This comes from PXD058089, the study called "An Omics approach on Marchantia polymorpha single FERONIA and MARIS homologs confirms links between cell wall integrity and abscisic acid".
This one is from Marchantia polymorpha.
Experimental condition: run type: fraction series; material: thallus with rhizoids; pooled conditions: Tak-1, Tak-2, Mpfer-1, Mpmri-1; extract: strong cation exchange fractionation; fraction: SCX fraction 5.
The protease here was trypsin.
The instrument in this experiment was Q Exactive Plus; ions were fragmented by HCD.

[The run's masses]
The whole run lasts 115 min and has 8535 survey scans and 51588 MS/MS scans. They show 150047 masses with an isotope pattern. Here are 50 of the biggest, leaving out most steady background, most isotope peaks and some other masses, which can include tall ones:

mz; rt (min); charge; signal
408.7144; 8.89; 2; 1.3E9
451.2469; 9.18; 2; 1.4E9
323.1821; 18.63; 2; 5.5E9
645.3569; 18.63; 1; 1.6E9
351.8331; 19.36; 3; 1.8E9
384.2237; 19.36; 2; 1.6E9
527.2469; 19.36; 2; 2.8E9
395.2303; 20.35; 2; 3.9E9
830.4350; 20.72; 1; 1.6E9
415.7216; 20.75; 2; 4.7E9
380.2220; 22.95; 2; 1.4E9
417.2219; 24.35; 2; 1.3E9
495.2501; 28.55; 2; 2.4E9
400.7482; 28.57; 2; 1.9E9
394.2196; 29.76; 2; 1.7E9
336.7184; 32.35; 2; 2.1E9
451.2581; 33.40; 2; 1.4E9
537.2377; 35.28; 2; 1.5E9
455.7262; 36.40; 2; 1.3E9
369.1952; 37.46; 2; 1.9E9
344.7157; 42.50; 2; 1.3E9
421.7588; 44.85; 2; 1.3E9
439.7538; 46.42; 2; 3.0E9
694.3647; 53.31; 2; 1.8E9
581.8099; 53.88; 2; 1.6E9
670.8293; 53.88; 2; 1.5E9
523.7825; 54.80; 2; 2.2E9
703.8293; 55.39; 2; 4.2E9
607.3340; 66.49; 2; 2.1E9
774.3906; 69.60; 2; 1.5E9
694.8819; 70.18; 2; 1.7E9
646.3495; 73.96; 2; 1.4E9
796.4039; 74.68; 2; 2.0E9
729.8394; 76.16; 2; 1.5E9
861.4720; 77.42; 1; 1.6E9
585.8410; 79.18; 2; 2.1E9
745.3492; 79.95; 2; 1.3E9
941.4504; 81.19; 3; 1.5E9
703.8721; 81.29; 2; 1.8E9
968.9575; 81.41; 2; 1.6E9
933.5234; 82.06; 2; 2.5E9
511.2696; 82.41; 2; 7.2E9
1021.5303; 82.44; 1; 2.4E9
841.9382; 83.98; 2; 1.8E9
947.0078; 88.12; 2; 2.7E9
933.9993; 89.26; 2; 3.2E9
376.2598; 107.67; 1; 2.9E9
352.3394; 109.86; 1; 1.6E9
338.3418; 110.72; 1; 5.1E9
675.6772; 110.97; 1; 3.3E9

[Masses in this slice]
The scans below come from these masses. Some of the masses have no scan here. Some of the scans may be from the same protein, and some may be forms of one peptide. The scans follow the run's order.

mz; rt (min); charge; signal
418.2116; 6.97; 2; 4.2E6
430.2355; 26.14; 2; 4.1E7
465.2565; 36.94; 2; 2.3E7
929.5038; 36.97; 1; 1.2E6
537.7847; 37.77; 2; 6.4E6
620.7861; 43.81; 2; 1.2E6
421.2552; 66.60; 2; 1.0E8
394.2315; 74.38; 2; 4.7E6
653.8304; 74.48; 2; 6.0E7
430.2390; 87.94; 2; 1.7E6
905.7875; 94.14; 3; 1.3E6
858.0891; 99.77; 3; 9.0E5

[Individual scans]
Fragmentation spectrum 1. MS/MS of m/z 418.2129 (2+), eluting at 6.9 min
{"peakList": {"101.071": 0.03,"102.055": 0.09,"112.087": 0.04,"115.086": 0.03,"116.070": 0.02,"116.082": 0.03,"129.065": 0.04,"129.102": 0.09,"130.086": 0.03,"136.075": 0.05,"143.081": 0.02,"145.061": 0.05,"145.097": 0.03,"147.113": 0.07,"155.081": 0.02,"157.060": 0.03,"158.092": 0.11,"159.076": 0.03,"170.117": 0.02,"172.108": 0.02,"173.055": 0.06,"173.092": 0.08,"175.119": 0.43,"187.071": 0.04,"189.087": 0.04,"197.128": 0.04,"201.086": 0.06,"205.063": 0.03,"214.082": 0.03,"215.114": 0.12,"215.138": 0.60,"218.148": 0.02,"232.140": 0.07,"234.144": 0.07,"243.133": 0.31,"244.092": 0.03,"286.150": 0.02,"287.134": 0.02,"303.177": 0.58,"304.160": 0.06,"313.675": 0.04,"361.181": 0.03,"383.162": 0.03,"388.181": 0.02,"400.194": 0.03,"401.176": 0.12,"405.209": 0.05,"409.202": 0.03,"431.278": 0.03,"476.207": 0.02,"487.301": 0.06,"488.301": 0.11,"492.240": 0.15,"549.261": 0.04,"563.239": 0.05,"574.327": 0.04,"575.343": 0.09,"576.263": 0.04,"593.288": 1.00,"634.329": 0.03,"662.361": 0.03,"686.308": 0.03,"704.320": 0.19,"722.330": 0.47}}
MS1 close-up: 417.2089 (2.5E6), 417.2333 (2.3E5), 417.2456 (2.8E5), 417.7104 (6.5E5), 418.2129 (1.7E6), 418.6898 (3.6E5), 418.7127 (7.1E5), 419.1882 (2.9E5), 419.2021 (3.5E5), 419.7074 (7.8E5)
Fragment ions: 175.12 [y1] | 304.16 [y2] | 405.21 [y3] | 593.29 [y5] | 722.33 [y6] | 243.13 [b2] | 158.09 [y1-NH3] | 286.15 [y2-H2O] | 287.13 [y2-NH3] | 388.18 [y3-NH3] | 576.26 [y5-NH3] | 704.32 [y6-H2O] | 215.14 [a2] | 409.20 [parent-H2O²⁺] | 189.09 [internal-ST] | 102.06 [Imm-E] | 112.09 [Imm-R-NH3]
Sequence: LESTTER
Probability correct: 0.30
Other possibilities: ELSTTER, probability 0.25; anything else, probability 0.45

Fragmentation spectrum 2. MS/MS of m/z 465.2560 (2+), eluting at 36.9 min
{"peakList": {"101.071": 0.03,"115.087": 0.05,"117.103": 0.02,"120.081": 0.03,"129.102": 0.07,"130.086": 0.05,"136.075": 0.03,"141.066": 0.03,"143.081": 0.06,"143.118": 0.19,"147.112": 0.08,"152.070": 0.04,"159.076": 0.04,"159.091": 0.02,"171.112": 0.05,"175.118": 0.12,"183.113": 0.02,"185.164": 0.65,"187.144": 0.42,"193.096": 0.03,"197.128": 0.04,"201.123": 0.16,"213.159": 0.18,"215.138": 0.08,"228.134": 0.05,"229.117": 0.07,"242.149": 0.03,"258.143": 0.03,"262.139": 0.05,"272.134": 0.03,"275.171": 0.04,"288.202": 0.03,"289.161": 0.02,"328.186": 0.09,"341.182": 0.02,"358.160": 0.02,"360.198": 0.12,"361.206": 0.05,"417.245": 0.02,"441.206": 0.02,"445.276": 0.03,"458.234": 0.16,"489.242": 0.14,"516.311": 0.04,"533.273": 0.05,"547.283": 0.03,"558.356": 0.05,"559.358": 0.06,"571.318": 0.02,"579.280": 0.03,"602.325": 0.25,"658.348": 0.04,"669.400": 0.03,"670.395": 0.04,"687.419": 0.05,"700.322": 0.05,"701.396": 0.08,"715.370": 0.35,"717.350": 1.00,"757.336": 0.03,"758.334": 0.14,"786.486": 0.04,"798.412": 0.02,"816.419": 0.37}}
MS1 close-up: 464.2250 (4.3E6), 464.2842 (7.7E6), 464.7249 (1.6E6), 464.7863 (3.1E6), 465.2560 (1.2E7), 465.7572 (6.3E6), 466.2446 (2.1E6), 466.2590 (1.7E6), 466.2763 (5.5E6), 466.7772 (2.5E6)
Fragment ions: 175.12 [y1] | 289.16 [y2] | 360.20 [y3] | 489.24 [y4] | 602.33 [y5] | 717.35 [y6] | 816.42 [y7] | 213.16 [b2] | 328.19 [b3] | 272.13 [y2-NH3] | 700.32 [y6-NH3] | 798.41 [y7-H2O] | 185.16 [a2] | 201.12 [internal-DL-CO] | 229.12 [internal-DL] | 358.16 [internal-DLE]
Sequence: IVDLEANR
Probability correct: 0.99
Other possibilities: nothing close
Source protein: Uncharacterized protein (AXG93_2528s1980, A0A176WNV0)

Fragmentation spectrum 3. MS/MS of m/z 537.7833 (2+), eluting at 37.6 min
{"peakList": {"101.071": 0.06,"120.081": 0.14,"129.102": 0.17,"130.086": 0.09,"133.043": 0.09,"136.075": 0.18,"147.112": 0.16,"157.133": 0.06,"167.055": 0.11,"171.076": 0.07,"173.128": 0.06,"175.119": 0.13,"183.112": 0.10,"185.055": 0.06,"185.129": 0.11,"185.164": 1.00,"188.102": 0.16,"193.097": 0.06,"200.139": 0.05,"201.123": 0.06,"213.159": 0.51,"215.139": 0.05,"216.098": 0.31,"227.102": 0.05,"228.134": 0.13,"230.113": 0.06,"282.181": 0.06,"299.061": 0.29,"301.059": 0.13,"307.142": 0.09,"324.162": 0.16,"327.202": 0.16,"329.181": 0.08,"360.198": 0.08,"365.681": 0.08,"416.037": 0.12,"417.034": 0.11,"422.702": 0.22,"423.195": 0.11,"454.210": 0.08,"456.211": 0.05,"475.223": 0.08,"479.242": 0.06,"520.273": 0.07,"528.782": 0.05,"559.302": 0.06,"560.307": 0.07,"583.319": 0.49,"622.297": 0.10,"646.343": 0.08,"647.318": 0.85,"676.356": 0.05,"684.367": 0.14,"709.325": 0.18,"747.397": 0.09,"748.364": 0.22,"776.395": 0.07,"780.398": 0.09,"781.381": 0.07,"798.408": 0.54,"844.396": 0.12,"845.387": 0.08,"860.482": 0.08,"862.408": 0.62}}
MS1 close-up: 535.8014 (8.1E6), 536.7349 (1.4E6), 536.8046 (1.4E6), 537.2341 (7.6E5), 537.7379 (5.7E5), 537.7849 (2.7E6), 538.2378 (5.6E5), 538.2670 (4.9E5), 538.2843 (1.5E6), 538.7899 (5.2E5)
Fragment ions: 175.12 [y1] | 647.32 [y5] | 324.16 [y5²⁺] | 748.36 [y6] | 862.41 [y7] | 213.16 [b2] | 327.20 [b3] | 583.32 [y5-CH4SO] | 684.37 [y6-CH4SO] | 365.68 [y6-H2O²⁺] | 798.41 [y7-CH4SO] | 844.40 [y7-H2O] | 845.39 [y7-NH3] | 422.70 [y7-H2O²⁺] | 423.20 [y7-NH3²⁺] | 479.24 [y8-H2O²⁺] | 185.16 [a2] | 528.78 [parent-H2O²⁺] | 200.14 [internal-LN-CO] | 227.10 [internal-PE] | 228.13 [internal-LN]
Sequence: VLNTPEVM[Oxidation]R
Probability correct: 0.99
Other possibilities: nothing close
Source protein: Uncharacterized protein (Mp_4g16280, A0AAF6BAG4)
Looks chimeric with: SQLASETALR, 2+, precursor 538.29. Ions: 216.10 [b2] | 329.18 [b3] | 676.36 [y6] | 747.40 [y7] | 860.48 [y8]

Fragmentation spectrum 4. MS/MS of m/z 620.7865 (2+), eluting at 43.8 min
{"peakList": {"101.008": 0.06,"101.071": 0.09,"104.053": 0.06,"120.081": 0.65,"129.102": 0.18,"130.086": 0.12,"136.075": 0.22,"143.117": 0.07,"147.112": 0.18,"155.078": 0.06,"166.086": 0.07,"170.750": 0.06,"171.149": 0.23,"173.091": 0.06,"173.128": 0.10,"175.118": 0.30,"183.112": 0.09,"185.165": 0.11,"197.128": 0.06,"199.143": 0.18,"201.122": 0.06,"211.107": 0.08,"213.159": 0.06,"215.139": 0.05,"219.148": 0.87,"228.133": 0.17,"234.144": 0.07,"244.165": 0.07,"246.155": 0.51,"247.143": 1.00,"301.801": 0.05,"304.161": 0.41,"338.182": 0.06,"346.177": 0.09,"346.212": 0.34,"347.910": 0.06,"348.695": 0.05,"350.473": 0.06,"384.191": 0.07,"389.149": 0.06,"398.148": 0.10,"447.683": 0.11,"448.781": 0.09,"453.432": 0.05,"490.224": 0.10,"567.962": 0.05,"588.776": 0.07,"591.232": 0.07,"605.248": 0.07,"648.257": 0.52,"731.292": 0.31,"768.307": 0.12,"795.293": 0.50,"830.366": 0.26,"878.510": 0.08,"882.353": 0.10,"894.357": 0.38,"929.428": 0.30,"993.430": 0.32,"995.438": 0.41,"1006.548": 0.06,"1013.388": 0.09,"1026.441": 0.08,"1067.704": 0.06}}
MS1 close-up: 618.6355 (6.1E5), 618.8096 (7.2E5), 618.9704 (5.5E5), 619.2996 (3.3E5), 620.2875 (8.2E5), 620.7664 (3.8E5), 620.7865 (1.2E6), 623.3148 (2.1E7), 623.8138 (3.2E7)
Fragment ions: 175.12 [y1] | 304.16 [y2] | 591.23 [y5] | 648.26 [y6] | 795.29 [y7] | 398.15 [y7²⁺] | 894.36 [y8] | 447.68 [y8²⁺] | 993.43 [y9] | 247.14 [b2] | 346.21 [b3] | 731.29 [y7-CH4SO] | 830.37 [y8-CH4SO] | 929.43 [y9-CH4SO] | 219.15 [a2] | 171.15 [internal-VV-CO] | 199.14 [internal-VV] | 346.18 [internal-VVM[Oxidation]] | 104.05 [Imm-M] | 120.08 [Imm-F]
Sequence: FVVVM[Oxidation]GGDDER isolated at M+1
Probability correct: 0.99
Other possibilities: nothing close
Source protein: Uncharacterized protein (Mp_4g16280, A0AAF6BAG4)

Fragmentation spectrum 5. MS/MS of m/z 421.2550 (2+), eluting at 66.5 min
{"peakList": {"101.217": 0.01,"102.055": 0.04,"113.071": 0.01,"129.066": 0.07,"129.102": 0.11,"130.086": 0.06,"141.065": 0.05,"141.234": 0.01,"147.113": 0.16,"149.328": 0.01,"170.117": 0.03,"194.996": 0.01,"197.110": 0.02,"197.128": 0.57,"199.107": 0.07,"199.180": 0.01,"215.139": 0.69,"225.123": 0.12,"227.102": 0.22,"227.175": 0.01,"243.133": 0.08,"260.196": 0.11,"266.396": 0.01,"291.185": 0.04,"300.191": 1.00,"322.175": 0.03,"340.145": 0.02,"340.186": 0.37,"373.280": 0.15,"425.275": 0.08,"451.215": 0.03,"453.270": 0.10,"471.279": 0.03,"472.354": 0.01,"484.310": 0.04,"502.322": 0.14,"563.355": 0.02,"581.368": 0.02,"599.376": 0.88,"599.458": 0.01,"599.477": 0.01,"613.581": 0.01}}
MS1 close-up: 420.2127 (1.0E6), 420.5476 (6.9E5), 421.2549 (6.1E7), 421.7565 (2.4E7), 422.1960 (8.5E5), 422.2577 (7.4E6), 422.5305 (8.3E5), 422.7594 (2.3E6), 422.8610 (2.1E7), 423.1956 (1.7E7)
Fragment ions: 147.11 [y1] | 260.20 [y2] | 373.28 [y3] | 502.32 [y4] | 599.38 [y5] | 300.19 [y5²⁺] | 243.13 [b2] | 340.19 [b3] | 129.10 [y1-H2O] | 130.09 [y1-NH3] | 484.31 [y4-H2O] | 581.37 [y5-H2O] | 291.19 [y5-H2O²⁺] | 225.12 [b2-H2O] | 322.18 [b3-H2O] | 451.22 [b4-H2O] | 102.06 [a1] | 215.14 [a2] | 199.11 [internal-PE-CO] | 199.18 [internal-LL-CO] | 227.10 [internal-PE] | 227.18 [internal-LL] | 453.27 [internal-LPEL]
Sequence: ELPELLK
Probability correct: 0.50
Other possibilities: EIPELLK, probability 0.50
Source protein: Uncharacterized protein (Mp_4g16280, A0AAF6BAG4)

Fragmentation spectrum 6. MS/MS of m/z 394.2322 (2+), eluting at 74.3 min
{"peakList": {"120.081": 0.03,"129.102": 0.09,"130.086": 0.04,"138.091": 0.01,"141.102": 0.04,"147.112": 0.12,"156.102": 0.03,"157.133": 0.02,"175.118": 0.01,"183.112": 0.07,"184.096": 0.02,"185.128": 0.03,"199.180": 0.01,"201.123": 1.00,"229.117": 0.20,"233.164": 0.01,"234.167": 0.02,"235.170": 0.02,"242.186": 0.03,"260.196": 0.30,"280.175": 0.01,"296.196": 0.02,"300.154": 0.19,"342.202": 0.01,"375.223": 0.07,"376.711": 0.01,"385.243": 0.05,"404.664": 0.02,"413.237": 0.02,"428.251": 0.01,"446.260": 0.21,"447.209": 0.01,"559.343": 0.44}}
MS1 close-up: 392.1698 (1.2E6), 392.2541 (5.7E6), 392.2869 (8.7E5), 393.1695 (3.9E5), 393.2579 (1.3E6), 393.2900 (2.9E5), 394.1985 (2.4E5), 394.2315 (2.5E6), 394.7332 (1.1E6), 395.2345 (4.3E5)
Fragment ions: 147.11 [y1] | 260.20 [y2] | 375.22 [y3] | 446.26 [y4] | 559.34 [y5] | 280.18 [y5²⁺] | 229.12 [b2] | 342.20 [b3] | 413.24 [b4] | 129.10 [y1-H2O] | 130.09 [y1-NH3] | 242.19 [y2-H2O] | 428.25 [y4-H2O] | 201.12 [a2] | 385.24 [a4] | 157.13 [internal-LA-CO] | 185.13 [internal-LA] | 300.15 [internal-LAD]
Sequence: DLLADLK
Probability correct: 0.99
Other possibilities: nothing close
Source protein: Uncharacterized protein (Mp_4g16280, A0AAF6BAG4)

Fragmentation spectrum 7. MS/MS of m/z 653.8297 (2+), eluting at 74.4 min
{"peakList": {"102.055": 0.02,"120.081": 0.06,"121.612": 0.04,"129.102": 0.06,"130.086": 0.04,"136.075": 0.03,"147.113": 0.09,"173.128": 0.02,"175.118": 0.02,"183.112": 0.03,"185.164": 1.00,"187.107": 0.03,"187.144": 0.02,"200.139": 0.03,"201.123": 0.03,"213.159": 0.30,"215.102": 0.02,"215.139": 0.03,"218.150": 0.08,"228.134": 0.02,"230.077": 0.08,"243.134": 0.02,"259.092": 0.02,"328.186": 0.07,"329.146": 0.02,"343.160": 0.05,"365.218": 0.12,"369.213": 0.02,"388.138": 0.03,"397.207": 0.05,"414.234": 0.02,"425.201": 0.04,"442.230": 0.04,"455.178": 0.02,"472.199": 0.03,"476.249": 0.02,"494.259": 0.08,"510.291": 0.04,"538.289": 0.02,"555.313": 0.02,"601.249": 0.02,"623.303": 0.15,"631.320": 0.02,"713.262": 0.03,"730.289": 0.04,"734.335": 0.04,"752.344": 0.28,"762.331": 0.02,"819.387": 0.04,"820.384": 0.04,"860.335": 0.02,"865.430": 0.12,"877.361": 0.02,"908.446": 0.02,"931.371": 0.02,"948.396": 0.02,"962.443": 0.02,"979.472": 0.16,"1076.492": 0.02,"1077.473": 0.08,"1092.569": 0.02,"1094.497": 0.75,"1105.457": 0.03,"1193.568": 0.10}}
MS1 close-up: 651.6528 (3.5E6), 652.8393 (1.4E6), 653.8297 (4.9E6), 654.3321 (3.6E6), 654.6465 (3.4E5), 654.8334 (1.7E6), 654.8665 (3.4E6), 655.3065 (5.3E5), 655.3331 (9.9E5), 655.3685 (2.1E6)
Fragment ions: 147.11 [y1] | 218.15 [y2] | 365.22 [y3] | 494.26 [y4] | 623.30 [y5] | 752.34 [y6] | 865.43 [y7] | 979.47 [y8] | 1094.50 [y9] | 1193.57 [y10] | 213.16 [b2] | 328.19 [b3] | 442.23 [b4] | 555.31 [b5] | 129.10 [y1-H2O] | 130.09 [y1-NH3] | 200.14 [y2-H2O] | 201.12 [y2-NH3] | 476.25 [y4-H2O] | 734.34 [y6-H2O] | 962.44 [y8-NH3] | 1076.49 [y9-H2O] | 1077.47 [y9-NH3] | 425.20 [b4-NH3] | 538.29 [b5-NH3] | 185.16 [a2] | 414.23 [a4] | 187.11 [internal-VD-CO] | 215.10 [internal-VD] | 215.14 [internal-LE-CO] | 228.13 [internal-NL] | 230.08 [internal-DN] | 243.13 [internal-LE] | 259.09 [internal-EE] | 329.15 [internal-VDN] | 343.16 [internal-DNL] | 388.14 [internal-EEE] | 472.20 [internal-DNLE] | 102.06 [Imm-E] | 120.08 [Imm-F]
Sequence: LVDNLEEEFAK
Probability correct: 0.99
Other possibilities: nothing close
Source protein: Uncharacterized protein (Mp_4g16280, A0AAF6BAG4)

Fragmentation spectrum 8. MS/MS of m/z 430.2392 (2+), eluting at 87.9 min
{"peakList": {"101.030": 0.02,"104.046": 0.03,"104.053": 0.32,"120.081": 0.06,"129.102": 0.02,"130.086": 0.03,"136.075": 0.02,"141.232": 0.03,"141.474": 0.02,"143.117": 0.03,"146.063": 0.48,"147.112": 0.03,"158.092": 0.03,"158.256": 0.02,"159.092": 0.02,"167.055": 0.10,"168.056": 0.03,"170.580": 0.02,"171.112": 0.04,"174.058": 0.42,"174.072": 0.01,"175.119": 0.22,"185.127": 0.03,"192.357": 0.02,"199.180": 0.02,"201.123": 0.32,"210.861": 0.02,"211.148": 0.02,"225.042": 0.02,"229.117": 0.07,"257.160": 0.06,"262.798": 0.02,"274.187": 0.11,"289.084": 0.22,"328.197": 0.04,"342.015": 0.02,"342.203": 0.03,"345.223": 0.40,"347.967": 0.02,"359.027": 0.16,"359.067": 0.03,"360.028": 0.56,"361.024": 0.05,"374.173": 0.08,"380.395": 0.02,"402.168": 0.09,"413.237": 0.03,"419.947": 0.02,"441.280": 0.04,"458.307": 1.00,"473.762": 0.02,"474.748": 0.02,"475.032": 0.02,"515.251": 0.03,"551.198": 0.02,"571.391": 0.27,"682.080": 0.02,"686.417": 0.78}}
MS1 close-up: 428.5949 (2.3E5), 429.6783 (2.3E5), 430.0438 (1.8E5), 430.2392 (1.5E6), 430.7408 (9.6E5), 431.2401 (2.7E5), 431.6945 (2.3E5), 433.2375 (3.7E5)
Fragment ions: 175.12 [y1] | 274.19 [y2] | 345.22 [y3] | 458.31 [y4] | 571.39 [y5] | 686.42 [y6] | 174.06 [b1] | 289.08 [b2] | 402.17 [b3] | 515.25 [b4] | 158.09 [y1-NH3] | 257.16 [y2-NH3] | 328.20 [y3-NH3] | 441.28 [y4-NH3] | 146.06 [a1] | 374.17 [a3] | 143.12 [internal-AV-CO] | 171.11 [internal-AV] | 185.13 [internal-LA] | 201.12 [internal-DI-CO] | 229.12 [internal-DI] | 342.20 [internal-DIL] | 413.24 [internal-DILA] | 104.05 [Imm-M]
Sequence: [Acetyl]-MDILAVR
Probability correct: 0.99
Other possibilities: nothing close
Source protein: Uncharacterized protein (Mp_4g16280, A0AAF6BAG4)

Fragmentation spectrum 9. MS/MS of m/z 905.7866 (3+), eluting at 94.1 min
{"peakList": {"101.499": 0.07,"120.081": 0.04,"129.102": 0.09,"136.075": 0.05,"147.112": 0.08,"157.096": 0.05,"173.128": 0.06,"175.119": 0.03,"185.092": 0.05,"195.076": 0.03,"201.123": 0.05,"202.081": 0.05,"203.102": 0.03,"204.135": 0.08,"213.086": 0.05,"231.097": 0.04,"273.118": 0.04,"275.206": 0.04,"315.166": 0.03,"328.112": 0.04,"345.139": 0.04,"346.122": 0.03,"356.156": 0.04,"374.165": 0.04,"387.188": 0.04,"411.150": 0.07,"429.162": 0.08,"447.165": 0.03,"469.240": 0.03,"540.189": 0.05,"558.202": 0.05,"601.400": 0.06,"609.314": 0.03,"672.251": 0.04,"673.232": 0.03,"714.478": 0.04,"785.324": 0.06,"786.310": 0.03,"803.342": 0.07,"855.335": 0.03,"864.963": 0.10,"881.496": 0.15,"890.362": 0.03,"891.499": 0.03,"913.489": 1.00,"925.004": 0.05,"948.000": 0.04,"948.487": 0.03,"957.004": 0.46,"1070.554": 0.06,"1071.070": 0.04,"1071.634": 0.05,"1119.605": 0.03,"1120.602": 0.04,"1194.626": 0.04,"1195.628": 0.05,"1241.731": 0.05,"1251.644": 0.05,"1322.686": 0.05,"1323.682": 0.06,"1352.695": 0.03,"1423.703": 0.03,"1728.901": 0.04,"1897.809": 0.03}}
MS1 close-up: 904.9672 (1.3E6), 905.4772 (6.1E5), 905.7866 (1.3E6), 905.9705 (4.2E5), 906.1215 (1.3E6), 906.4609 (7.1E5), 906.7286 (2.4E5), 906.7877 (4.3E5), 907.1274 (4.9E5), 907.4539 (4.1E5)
Fragment ions: 147.11 [y1] | 275.21 [y2] | 601.40 [y6] | 714.48 [y7] | 1071.63 [y10] | 1241.73 [y12] | 1728.90 [y16] | 864.96 [y16²⁺] | 913.49 [y17²⁺] | 957.00 [y18²⁺] | 1070.55 [y20²⁺] | 231.10 [b2] | 346.12 [b3] | 447.17 [b4] | 803.34 [b7] | 890.36 [b8] | 129.10 [y1-H2O] | 925.00 [y18-CH4SO²⁺] | 948.00 [y18-H2O²⁺] | 948.49 [y18-NH3²⁺] | 213.09 [b2-H2O] | 328.11 [b3-H2O] | 429.16 [b4-H2O] | 558.20 [b5-H2O] | 672.25 [b6-H2O] | 673.23 [b6-NH3] | 785.32 [b7-H2O] | 786.31 [b7-NH3] | 203.10 [a2] | 157.10 [internal-SP-CO] | 173.13 [internal-IS-CO] | 185.09 [internal-SP] | 201.12 [internal-IS] | 315.17 [internal-NIS] | 345.14 [internal-TEN]
Sequence: ETDTENISPPNM[Oxidation]EGLDELIAAALKK
Probability correct: 0.99
Other possibilities: nothing close
Source protein: Uncharacterized protein (Mp_4g16280, A0AAF6BAG4)

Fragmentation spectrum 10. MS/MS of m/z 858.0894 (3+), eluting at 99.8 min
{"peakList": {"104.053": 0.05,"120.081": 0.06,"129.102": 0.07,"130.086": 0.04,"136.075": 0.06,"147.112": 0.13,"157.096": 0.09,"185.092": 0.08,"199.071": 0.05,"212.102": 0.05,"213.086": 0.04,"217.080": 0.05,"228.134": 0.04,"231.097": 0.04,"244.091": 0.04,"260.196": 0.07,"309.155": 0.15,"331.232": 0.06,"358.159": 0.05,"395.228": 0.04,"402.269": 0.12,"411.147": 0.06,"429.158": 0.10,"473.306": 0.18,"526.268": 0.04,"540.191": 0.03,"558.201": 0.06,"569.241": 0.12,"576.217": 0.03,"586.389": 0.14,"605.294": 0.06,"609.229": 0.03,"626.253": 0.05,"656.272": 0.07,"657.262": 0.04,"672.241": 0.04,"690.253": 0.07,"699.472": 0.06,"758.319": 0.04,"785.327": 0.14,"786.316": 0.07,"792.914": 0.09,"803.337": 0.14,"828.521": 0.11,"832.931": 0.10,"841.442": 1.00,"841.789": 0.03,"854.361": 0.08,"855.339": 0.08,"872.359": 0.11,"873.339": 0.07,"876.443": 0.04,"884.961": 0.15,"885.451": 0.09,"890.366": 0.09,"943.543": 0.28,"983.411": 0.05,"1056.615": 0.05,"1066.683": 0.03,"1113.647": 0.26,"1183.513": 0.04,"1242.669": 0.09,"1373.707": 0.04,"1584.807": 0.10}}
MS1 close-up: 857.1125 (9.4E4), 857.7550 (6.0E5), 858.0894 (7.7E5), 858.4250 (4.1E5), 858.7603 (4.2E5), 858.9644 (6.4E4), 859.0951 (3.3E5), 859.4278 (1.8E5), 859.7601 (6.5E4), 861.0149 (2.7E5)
Fragment ions: 147.11 [y1] | 260.20 [y2] | 331.23 [y3] | 402.27 [y4] | 473.31 [y5] | 586.39 [y6] | 699.47 [y7] | 828.52 [y8] | 943.54 [y9] | 1056.62 [y10] | 1113.65 [y11] | 1584.81 [y15] | 792.91 [y15²⁺] | 841.44 [y16²⁺] | 884.96 [y17²⁺] | 231.10 [b2] | 576.22 [b5] | 690.25 [b6] | 803.34 [b7] | 890.37 [b8] | 129.10 [y1-H2O] | 130.09 [y1-NH3] | 832.93 [y16-NH3²⁺] | 876.44 [y17-NH3²⁺] | 213.09 [b2-H2O] | 429.16 [b4-H2O] | 558.20 [b5-H2O] | 672.24 [b6-H2O] | 785.33 [b7-H2O] | 786.32 [b7-NH3] | 872.36 [b8-H2O] | 873.34 [b8-NH3] | 157.10 [internal-SP-CO] | 185.09 [internal-SP] | 199.07 [internal-TD-H2O] | 212.10 [internal-PN] | 217.08 [internal-TD] | 228.13 [internal-NI] | 244.09 [internal-EN] | 309.16 [internal-PPN] | 358.16 [internal-LDE] | 395.23 [internal-ISPP] | 626.25 [internal-PPNMEG] | 104.05 [Imm-M]
Sequence: ETDTENISPPNMEGLDELIAAALK isolated at M+1
Probability correct: 0.99
Other possibilities: nothing close
Source protein: Uncharacterized protein (Mp_4g16280, A0AAF6BAG4)

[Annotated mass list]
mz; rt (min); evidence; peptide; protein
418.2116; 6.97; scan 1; LESTTER (only a guess); -
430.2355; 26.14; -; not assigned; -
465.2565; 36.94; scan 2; IVDLEANR; Uncharacterized protein (A0A176WNV0)
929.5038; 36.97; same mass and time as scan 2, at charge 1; IVDLEANR; Uncharacterized protein (A0A176WNV0)
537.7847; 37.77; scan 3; VLNTPEVM[Oxidation]R; Uncharacterized protein (A0AAF6BAG4)
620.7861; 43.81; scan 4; FVVVM[Oxidation]GGDDER isolated at M+1; Uncharacterized protein (A0AAF6BAG4)
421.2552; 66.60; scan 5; ELPELLK (I or L uncertain); Uncharacterized protein (A0AAF6BAG4)
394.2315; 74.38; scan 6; DLLADLK; Uncharacterized protein (A0AAF6BAG4)
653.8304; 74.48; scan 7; LVDNLEEEFAK; Uncharacterized protein (A0AAF6BAG4)
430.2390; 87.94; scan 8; [Acetyl]-MDILAVR; Uncharacterized protein (A0AAF6BAG4)
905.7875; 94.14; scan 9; ETDTENISPPNM[Oxidation]EGLDELIAAALKK; Uncharacterized protein (A0AAF6BAG4)
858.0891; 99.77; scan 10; ETDTENISPPNMEGLDELIAAALK isolated at M+1; Uncharacterized protein (A0AAF6BAG4)

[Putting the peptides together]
- Scans 3, 4, 5, 6, 7, 8, 9 and 10: 8 peptides of Uncharacterized protein (Mp_4g16280, A0AAF6BAG4). These scans cover residues 1-7, 96-120, 236-246, 382-390, 420-426, 474-484 and 532-538 of its 545 residues.